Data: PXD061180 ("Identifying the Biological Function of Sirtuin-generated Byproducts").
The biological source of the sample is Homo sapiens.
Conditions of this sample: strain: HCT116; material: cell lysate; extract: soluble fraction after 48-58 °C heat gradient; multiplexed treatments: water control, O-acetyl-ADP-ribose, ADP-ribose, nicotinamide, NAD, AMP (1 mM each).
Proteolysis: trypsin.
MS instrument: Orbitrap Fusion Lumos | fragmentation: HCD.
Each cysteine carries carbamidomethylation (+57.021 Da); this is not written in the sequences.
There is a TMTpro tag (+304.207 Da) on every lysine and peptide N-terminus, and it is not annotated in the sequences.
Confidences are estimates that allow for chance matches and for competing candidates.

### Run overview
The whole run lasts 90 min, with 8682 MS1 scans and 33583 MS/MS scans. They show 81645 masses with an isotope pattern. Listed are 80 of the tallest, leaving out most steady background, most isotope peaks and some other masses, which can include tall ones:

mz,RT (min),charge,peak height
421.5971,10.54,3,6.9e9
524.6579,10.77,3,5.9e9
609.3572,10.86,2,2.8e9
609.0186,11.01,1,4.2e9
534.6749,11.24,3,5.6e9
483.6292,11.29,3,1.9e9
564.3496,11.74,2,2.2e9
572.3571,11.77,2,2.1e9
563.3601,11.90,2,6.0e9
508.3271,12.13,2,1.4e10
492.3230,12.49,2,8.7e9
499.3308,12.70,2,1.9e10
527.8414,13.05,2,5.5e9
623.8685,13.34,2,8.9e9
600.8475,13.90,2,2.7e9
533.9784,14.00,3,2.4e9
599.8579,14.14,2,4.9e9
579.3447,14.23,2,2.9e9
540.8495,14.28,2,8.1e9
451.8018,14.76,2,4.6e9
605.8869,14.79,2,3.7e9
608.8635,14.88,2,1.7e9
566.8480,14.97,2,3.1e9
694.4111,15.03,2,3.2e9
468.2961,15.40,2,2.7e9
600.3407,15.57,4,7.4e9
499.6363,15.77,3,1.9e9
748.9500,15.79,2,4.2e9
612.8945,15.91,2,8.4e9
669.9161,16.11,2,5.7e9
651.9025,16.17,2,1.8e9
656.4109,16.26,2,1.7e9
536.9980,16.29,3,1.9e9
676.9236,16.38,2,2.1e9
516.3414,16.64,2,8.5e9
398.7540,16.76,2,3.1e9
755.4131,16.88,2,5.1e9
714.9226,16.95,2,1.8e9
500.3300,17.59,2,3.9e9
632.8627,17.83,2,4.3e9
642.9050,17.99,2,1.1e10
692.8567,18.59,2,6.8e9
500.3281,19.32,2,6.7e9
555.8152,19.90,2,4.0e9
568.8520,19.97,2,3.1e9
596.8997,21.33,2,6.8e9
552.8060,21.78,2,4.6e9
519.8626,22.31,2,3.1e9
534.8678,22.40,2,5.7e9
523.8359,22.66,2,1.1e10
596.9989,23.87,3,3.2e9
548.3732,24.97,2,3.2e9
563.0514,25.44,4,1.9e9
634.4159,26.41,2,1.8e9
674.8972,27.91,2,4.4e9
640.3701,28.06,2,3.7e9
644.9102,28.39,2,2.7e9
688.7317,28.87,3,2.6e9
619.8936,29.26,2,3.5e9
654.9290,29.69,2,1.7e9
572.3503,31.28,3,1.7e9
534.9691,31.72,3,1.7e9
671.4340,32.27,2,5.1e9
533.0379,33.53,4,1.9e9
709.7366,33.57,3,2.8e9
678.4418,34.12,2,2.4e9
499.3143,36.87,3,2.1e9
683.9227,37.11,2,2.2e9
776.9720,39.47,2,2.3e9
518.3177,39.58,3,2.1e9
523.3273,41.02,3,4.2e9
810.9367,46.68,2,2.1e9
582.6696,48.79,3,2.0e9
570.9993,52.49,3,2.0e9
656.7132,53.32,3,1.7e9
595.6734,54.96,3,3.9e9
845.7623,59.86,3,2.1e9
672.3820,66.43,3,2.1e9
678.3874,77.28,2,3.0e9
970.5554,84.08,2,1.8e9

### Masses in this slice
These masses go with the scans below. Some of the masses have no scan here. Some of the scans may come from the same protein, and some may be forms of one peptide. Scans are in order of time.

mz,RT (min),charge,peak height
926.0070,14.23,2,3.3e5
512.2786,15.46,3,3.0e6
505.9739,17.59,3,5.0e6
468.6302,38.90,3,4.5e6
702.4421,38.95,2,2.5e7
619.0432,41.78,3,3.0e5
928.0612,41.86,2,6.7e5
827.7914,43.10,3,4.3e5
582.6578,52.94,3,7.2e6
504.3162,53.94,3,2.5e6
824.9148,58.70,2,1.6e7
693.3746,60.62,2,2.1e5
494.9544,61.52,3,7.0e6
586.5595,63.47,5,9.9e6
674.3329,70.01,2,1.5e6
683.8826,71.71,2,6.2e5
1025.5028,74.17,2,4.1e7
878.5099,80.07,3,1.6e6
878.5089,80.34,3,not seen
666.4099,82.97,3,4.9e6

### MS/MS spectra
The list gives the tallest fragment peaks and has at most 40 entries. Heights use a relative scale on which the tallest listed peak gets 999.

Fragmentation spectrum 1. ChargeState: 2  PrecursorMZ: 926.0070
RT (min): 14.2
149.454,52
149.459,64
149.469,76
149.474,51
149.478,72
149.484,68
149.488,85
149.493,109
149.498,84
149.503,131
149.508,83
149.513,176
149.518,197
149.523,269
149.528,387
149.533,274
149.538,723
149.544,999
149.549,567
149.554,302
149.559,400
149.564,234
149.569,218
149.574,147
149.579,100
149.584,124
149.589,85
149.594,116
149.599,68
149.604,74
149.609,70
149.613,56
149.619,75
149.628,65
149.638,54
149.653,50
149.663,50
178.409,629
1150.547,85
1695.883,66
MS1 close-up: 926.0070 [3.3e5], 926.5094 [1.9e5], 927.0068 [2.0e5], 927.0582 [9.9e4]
Peak identities: {"1150.547": "b7"}
Proposed peptides:
1. NCSQLQDLHK, tentative
From: Apoptotic protease-activating factor 1 (APAF1, O14727), if the peptide is right

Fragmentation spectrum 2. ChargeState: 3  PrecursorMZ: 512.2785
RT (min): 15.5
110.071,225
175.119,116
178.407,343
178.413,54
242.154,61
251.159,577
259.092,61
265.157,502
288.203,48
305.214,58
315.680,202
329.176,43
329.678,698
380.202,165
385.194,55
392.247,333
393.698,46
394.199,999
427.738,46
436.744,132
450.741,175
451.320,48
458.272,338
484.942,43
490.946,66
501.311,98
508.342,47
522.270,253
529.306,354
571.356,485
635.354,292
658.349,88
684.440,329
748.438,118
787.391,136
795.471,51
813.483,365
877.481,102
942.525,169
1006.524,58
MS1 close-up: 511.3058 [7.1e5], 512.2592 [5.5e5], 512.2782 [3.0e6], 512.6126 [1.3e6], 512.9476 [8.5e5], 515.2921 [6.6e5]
Peak identities: {"175.119": "y1", "288.203": "y2", "522.270": "y4", "635.354": "y5", "748.438": "y6", "877.481": "y7", "1006.524": "y8", "392.247": "b1", "529.306": "b2", "265.157": "b2²⁺", "658.349": "b3", "329.678": "b3²⁺", "787.391": "b4", "394.199": "b4²⁺", "450.741": "b5²⁺", "458.272": "y4-CH4SO", "571.356": "y5-CH4SO", "684.440": "y6-CH4SO", "813.483": "y7-CH4SO", "942.525": "y8-CH4SO", "385.194": "b4-H2O²⁺", "501.311": "a2", "490.946": "precursor-CH4SO³⁺", "259.092": "internal EE", "110.071": "imm H", "305.214": "intact tag"}
Proposed peptides:
1. SHEEIISM(+15.99)LR, confident
From: Myosin-14 (MYH14, Q7Z406)

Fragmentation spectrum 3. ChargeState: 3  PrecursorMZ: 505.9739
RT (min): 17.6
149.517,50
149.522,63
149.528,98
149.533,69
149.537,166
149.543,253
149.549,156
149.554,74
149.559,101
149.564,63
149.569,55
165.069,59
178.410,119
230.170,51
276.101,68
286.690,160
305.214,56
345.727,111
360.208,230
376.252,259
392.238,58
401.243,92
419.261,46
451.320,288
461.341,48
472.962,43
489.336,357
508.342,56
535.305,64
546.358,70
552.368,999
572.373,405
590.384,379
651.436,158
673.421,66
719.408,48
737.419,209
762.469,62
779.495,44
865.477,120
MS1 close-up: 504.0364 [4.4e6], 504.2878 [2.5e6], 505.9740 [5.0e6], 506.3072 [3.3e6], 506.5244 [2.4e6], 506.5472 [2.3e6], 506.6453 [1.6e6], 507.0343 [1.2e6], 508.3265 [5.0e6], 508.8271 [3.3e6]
Peak identities: {"451.320": "y1", "552.368": "y2", "651.436": "y3", "779.495": "y4", "376.252": "b1", "489.336": "b2", "590.384": "b3", "737.419": "b4", "865.477": "b5", "762.469": "y4-NH3", "572.373": "b3-H2O", "673.421": "b4-CH4SO", "719.408": "b4-H2O", "461.341": "a2", "276.101": "internal M(+15.99)Q", "305.214": "intact tag"}
Proposed peptides:
1. AITM(+15.99)QVTK, confident
From: ATP-dependent DNA helicase Q1 (RECQL, P46063)

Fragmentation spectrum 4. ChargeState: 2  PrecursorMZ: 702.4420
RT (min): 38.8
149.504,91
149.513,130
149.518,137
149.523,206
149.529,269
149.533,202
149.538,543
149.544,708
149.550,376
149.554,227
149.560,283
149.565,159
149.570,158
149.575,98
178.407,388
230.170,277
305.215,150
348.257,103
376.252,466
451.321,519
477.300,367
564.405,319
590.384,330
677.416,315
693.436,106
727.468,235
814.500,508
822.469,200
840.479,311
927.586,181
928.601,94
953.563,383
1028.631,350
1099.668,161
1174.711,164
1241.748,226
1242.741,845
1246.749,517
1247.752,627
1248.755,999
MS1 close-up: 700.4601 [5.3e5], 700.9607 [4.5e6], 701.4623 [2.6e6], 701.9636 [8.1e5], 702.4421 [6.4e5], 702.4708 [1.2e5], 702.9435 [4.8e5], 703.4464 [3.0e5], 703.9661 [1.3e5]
Peak identities: {"451.321": "y1", "564.405": "y2", "727.468": "y3", "814.500": "y4", "927.586": "y5", "1028.631": "y6", "376.252": "b1", "477.300": "b2", "590.384": "b3", "677.416": "b4", "840.479": "b5", "953.563": "b6", "822.469": "b5-H2O", "348.257": "a1", "693.436": "precursor-H2O²⁺", "305.215": "intact tag"}
Proposed peptides:
1. ATISYLK, confident
From: ATP-dependent DNA helicase Q1 (RECQL, P46063) (or a close relative)

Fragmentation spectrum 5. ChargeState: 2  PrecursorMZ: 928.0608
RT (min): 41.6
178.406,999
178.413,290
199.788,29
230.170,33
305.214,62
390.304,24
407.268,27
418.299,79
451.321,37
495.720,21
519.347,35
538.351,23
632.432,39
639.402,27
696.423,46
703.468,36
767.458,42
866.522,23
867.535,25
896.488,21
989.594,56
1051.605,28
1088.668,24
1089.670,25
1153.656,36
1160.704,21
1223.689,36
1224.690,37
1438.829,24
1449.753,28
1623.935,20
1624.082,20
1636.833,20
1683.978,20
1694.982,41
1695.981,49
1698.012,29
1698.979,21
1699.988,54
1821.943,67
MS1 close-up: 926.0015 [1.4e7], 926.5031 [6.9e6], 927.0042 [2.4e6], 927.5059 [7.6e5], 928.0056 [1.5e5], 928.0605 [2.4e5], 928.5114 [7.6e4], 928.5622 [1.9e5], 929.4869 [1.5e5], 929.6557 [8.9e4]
Peak identities: {"451.321": "y1", "538.351": "y2", "639.402": "y3", "696.423": "y4", "767.458": "y5", "866.522": "y6", "1051.605": "y8", "1223.689": "y10", "418.299": "b1", "519.347": "b2", "632.432": "b3", "703.468": "b4", "989.594": "b7", "1088.668": "b8", "390.304": "a1", "305.214": "intact tag", "1089.670": "b8 13C", "1224.690": "y10 13C"}
Proposed peptides:
1. ITIATGQVAGTSK, confident
From: Echinoderm microtubule-associated protein-like 1 (EML1, O00423)

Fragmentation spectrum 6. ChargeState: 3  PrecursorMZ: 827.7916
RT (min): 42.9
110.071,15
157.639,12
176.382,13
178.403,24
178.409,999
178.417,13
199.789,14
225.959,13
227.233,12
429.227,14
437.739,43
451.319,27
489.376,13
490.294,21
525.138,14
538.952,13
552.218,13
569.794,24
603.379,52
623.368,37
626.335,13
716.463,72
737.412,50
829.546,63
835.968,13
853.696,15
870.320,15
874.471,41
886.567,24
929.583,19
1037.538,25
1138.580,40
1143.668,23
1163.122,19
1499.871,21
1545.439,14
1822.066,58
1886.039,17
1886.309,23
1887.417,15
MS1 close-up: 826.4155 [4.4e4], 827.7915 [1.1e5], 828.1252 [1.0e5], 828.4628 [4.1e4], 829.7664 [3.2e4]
Peak identities: {"451.319": "y1", "623.368": "y3", "737.412": "y4", "874.471": "y5", "437.739": "y5²⁺", "1037.538": "y6", "1138.580": "y7", "569.794": "y7²⁺", "626.335": "y8²⁺", "490.294": "b3", "603.379": "b4", "716.463": "b5", "829.546": "b6", "886.567": "b7", "1143.668": "b9", "429.227": "y5-NH3²⁺", "110.071": "imm H"}
Proposed peptides:
1. GGAIIIGQESITYHNGDK, confident
From: DNA damage-binding protein 1 (DDB1, Q16531)

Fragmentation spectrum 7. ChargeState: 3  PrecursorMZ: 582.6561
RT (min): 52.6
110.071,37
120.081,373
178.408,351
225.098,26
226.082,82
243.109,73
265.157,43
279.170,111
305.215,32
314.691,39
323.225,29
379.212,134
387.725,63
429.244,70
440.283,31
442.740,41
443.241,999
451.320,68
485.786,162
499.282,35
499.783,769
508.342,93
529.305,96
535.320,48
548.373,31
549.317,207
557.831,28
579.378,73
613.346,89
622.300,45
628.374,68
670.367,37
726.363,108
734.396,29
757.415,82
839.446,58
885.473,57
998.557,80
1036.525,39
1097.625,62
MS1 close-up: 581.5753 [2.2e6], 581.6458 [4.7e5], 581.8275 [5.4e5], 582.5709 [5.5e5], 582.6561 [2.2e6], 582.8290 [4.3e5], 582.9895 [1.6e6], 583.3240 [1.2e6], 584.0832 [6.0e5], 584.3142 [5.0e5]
Peak identities: {"279.170": "y2", "529.305": "b2", "265.157": "b2²⁺", "628.374": "b3", "314.691": "b3²⁺", "757.415": "b4", "379.212": "b4²⁺", "885.473": "b5", "443.241": "b5²⁺", "998.557": "b6", "499.783": "b6²⁺", "1097.625": "b7", "549.317": "b7²⁺", "613.346": "b8²⁺", "670.367": "b9²⁺", "734.396": "b10²⁺", "243.109": "internal QN", "110.071": "imm H", "120.081": "imm F", "305.215": "intact tag"}
Proposed peptides:
1. SHVEQLVQNQFI, confident
From: Threonine synthase-like 1 (THNSL1, Q8IYQ7)

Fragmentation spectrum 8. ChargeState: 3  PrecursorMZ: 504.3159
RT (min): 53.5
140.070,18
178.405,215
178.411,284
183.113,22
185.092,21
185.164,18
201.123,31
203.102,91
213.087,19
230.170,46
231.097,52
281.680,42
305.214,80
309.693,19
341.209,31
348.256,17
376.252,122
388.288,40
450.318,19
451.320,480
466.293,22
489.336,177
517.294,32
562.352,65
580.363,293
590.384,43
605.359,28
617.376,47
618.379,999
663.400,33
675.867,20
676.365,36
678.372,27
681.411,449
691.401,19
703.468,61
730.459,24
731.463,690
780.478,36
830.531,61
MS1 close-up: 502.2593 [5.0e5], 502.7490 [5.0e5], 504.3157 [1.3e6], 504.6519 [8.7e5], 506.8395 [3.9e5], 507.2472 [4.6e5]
Peak identities: {"451.320": "y1", "580.363": "y2", "681.411": "y3", "341.209": "y3²⁺", "780.478": "y4", "376.252": "b1", "489.336": "b2", "618.379": "b3", "731.463": "b4", "830.531": "b5", "562.352": "y2-H2O", "281.680": "y2-H2O²⁺", "663.400": "y3-H2O", "348.256": "a1", "590.384": "a3", "703.468": "a4", "183.113": "internal VT-H2O", "201.123": "internal VT", "203.102": "internal TE-CO", "213.087": "internal TE-H2O", "231.097": "internal TE", "305.214": "intact tag"}
Proposed peptides:
1. ALELVTEK, confident
From: Corrinoid adenosyltransferase MMAB (MMAB, Q96EY8)

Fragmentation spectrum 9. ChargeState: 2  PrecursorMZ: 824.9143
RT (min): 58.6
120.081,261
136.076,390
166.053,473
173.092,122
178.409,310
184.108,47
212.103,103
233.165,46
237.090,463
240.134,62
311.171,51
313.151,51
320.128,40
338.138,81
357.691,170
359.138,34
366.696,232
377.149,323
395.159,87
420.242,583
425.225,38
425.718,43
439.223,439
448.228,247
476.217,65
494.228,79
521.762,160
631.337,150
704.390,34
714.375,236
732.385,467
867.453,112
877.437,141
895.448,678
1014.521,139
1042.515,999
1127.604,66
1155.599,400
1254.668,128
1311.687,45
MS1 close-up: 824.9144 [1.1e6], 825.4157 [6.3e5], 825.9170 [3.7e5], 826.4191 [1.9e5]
Peak identities: {"166.053": "y1", "237.090": "y2", "338.138": "y3", "395.159": "y4", "494.228": "y5", "420.242": "b1", "631.337": "b3", "732.385": "b4", "895.448": "b5", "1042.515": "b6", "1155.599": "b7", "1254.668": "b8", "1311.687": "b9", "173.092": "y2-CH4SO", "320.128": "y3-H2O", "377.149": "y4-H2O", "476.217": "y5-H2O", "714.375": "b4-H2O", "877.437": "b5-H2O", "704.390": "a4", "867.453": "a5", "1014.521": "a6", "1127.604": "a7", "184.108": "internal PN-CO", "212.103": "internal PN", "313.151": "internal PNT", "120.081": "imm F", "136.076": "imm Y"}
Proposed peptides:
1. DPNTYFIVGTAM(+15.99), confident
From: DNA damage-binding protein 1 (DDB1, Q16531)

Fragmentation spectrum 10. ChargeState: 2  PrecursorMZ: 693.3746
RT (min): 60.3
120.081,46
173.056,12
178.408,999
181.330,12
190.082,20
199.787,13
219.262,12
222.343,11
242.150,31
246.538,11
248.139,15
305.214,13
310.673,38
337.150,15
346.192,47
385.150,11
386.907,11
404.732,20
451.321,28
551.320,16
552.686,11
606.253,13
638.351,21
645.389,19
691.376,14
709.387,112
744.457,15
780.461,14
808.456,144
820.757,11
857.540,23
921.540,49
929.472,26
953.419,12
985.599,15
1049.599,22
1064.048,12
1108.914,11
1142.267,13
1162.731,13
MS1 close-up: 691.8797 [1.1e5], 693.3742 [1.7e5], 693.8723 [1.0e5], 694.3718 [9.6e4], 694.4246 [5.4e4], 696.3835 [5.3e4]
Peak identities: {"190.082": "y2", "337.150": "y3", "551.320": "b2", "638.351": "b3", "709.387": "b4", "808.456": "b5", "921.540": "b6", "1049.599": "b7", "173.056": "y2-NH3", "645.389": "b4-CH4SO", "691.376": "b4-H2O", "744.457": "b5-CH4SO", "857.540": "b6-CH4SO", "985.599": "b7-CH4SO", "780.461": "a5", "120.081": "imm F", "305.214": "intact tag"}
Proposed peptides:
1. M(+15.99)VSAVLQFGN, confident
From: Myosin-14 (MYH14, Q7Z406)

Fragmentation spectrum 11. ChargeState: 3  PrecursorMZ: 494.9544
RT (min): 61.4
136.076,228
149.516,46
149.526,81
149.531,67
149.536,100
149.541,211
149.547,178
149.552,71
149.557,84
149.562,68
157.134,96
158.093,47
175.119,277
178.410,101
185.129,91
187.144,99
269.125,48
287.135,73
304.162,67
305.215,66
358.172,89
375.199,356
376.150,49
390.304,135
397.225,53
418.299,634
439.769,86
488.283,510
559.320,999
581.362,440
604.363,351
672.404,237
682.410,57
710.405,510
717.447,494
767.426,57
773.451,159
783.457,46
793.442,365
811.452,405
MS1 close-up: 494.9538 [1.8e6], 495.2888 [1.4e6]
Peak identities: {"175.119": "y1", "304.162": "y2", "375.199": "y3", "488.283": "y4", "559.320": "y5", "672.404": "y6", "773.451": "y7", "418.299": "b1", "581.362": "b2", "710.405": "b3", "811.452": "b4", "158.093": "y1-NH3", "287.135": "y2-NH3", "358.172": "y3-NH3", "793.442": "b4-H2O", "390.304": "a1", "682.410": "a3", "783.457": "a4", "157.134": "internal LA-CO", "185.129": "internal LA", "136.076": "imm Y", "305.215": "intact tag"}
Proposed peptides:
1. IYETLALAER, confident
From: Lariat debranching enzyme (DBR1, Q9UK59)

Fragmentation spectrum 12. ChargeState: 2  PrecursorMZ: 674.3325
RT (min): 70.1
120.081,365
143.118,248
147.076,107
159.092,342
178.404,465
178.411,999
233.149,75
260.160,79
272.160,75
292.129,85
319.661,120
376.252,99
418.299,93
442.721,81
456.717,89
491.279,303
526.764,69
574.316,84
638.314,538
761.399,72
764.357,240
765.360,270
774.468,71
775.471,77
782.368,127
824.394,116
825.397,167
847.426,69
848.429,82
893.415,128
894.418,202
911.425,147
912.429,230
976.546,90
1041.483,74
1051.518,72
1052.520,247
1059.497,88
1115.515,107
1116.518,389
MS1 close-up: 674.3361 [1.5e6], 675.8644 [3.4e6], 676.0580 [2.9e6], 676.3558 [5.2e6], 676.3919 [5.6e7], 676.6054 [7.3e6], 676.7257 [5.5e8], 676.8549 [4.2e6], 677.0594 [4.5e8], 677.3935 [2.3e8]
Peak identities: {"233.149": "y2", "376.252": "b1", "491.279": "b2", "638.314": "b3", "824.394": "b4", "911.425": "b5", "1115.515": "b7", "272.160": "y3-H2O", "574.316": "b3-CH4SO", "847.426": "b5-CH4SO", "893.415": "b5-H2O", "1051.518": "b7-CH4SO", "292.129": "internal SFG", "120.081": "imm F", "159.092": "imm W"}
Proposed peptides:
1. ADM(+15.99)WSFGIT, confident
From: STE20/SPS1-related proline-alanine-rich protein kinase (STK39, Q9UEW8)

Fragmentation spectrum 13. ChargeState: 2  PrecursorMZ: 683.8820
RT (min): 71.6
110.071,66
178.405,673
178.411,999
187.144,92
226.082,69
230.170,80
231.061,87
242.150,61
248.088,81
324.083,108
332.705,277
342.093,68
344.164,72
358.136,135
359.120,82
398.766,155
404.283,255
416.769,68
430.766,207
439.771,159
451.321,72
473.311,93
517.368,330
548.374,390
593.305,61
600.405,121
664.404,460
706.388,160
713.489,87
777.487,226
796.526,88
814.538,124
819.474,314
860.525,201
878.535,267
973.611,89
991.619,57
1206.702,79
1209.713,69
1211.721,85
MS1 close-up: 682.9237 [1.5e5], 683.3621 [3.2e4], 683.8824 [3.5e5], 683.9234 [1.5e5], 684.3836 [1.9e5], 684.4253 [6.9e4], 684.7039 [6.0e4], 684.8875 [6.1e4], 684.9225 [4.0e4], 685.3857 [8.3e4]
Peak identities: {"248.088": "y2", "404.283": "b1", "517.368": "b2", "664.404": "b3", "777.487": "b4", "878.535": "b5", "991.619": "b6", "231.061": "y2-NH3", "358.136": "y3-H2O", "359.120": "y3-NH3", "600.405": "b3-CH4SO", "713.489": "b4-CH4SO", "814.538": "b5-CH4SO", "860.525": "b5-H2O", "973.611": "b6-H2O"}
Proposed peptides:
1. VLM(+15.99)LTLQND, confident
From: STE20/SPS1-related proline-alanine-rich protein kinase (STK39, Q9UEW8) (or a close relative)

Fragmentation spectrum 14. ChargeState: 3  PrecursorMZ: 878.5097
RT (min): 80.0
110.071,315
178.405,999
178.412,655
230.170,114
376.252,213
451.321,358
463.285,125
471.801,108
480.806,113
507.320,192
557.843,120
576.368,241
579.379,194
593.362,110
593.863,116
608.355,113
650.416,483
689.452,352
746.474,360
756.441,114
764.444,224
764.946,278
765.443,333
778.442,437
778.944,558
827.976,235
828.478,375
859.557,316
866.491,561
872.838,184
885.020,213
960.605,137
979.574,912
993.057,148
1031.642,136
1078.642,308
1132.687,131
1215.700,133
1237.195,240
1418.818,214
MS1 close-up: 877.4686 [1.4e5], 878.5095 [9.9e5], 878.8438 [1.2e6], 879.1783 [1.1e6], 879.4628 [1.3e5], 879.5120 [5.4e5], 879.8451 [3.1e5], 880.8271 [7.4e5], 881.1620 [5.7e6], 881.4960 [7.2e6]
Peak identities: {"451.321": "y1", "579.379": "y2", "650.416": "y3", "765.443": "y4", "866.491": "y5", "979.574": "y6", "1078.642": "y7", "1215.700": "y8", "608.355": "y8²⁺", "376.252": "b1", "463.285": "b2", "576.368": "b3", "689.452": "b4", "746.474": "b5", "859.557": "b6", "960.605": "b7", "1031.642": "b8", "1132.687": "b9", "1418.818": "b12", "778.442": "b13²⁺", "827.976": "b14²⁺", "872.838": "precursor-NH3³⁺", "110.071": "imm H", "778.944": "b13²⁺ 13C", "828.478": "b14²⁺ 13C"}
Proposed peptides:
1. ASLIGLTATATNHVLTDAQK, confident
From: ATP-dependent DNA helicase Q1 (RECQL, P46063)

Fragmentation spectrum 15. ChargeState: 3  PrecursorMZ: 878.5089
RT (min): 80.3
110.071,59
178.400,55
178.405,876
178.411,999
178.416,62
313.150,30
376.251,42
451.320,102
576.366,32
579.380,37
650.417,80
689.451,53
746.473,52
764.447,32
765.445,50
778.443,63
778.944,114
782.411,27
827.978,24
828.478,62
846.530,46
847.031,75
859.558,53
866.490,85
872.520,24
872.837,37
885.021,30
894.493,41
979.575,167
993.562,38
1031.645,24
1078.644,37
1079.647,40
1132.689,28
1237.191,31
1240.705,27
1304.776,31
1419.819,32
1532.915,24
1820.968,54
Same precursor as scan 14 and at about the same time. Recurring here: scan 14's b14²⁺, y1, y2, y3, y4, y5, y6 and y7.
Peak identities: {"451.320": "y1", "579.380": "y2", "650.417": "y3", "765.445": "y4", "866.490": "y5", "979.575": "y6", "1078.644": "y7", "376.251": "b1", "576.366": "b3", "689.451": "b4", "746.473": "b5", "859.558": "b6", "1031.645": "b8", "1132.689": "b9", "1304.776": "b11", "778.443": "b13²⁺", "827.978": "b14²⁺", "872.837": "precursor-NH3³⁺", "110.071": "imm H", "778.944": "b13²⁺ 13C", "1079.647": "y7 13C"}
Proposed peptides:
1. ASLIGLTATATNHVLTDAQK, confident
From: ATP-dependent DNA helicase Q1 (RECQL, P46063)

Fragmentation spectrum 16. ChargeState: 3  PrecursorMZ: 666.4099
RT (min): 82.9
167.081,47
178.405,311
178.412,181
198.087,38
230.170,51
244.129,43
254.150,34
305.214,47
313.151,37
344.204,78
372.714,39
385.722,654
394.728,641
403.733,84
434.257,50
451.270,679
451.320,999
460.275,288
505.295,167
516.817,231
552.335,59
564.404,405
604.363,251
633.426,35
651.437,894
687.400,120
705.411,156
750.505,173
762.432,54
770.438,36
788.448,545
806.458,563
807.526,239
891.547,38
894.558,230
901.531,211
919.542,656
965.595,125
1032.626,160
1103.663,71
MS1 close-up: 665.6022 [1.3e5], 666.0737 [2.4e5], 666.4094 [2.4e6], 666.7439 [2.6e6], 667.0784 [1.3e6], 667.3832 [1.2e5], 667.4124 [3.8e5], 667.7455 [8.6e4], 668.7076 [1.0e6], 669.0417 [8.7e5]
Peak identities: {"451.320": "y1", "564.404": "y2", "651.437": "y3", "750.505": "y4", "807.526": "y5", "894.558": "y6", "965.595": "y7", "434.257": "b1", "505.295": "b2", "604.363": "b3", "705.411": "b4", "806.458": "b5", "919.542": "b6", "1032.626": "b7", "1103.663": "b8", "633.426": "y3-H2O", "687.400": "b4-H2O", "788.448": "b5-H2O", "901.531": "b6-H2O", "891.547": "a6", "244.129": "internal SGV", "305.214": "intact tag"}
Proposed peptides:
1. EAVTTLIASGVSIK, confident
From: Calcium-transporting ATPase type 2C member 1 (ATP2C1, P98194)

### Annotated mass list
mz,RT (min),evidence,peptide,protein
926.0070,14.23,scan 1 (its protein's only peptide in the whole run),NCSQLQDLHK (uncertain),"APAF1, if the peptide is right (rests on one peptide)"
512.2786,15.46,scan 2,SHEEIISM(+15.99)LR,MYH14
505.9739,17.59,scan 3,AITM(+15.99)QVTK,RECQL
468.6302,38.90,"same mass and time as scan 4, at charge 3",ATISYLK,RECQL (or a close relative)
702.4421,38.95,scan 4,ATISYLK,RECQL (or a close relative)
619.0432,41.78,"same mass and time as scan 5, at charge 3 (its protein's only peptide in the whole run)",ITIATGQVAGTSK,EML1 (rests on one peptide)
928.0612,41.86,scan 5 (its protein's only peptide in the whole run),ITIATGQVAGTSK,EML1 (rests on one peptide)
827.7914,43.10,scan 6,GGAIIIGQESITYHNGDK,DDB1
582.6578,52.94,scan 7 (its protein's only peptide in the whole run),SHVEQLVQNQFI,THNSL1 (rests on one peptide)
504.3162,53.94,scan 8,ALELVTEK,MMAB
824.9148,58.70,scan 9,DPNTYFIVGTAM(+15.99),DDB1
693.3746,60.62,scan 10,M(+15.99)VSAVLQFGN,MYH14
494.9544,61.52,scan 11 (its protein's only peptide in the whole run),IYETLALAER,DBR1 (rests on one peptide)
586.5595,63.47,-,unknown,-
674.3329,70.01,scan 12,ADM(+15.99)WSFGIT,STK39
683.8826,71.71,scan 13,VLM(+15.99)LTLQND,STK39 (or a close relative)
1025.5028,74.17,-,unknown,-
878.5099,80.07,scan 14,ASLIGLTATATNHVLTDAQK,RECQL
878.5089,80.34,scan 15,ASLIGLTATATNHVLTDAQK,RECQL
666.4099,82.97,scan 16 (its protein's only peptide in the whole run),EAVTTLIASGVSIK,ATP2C1 (rests on one peptide)

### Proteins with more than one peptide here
- Scans 2 and 10: 2 peptides of Myosin-14 (MYH14, Q7Z406). These scans cover residues 358-377 of its 1995 residues.
- Scans 3, 4, 14 and 15: 3 peptides of ATP-dependent DNA helicase Q1 (RECQL, P46063). These scans cover residues 248-267, 565-571 and 585-592 of its 649 residues. 1 of the peptides could also come from a close relative.
- Scans 6 and 9: 2 peptides of DNA damage-binding protein 1 (DDB1, Q16531). These scans cover residues 227-244 and 824-835 of its 1140 residues.
- Scans 12 and 13: 2 peptides of STE20/SPS1-related proline-alanine-rich protein kinase (STK39, Q9UEW8). These scans cover residues 254-262 and 281-289 of its 545 residues. 1 of the peptides could also come from a close relative.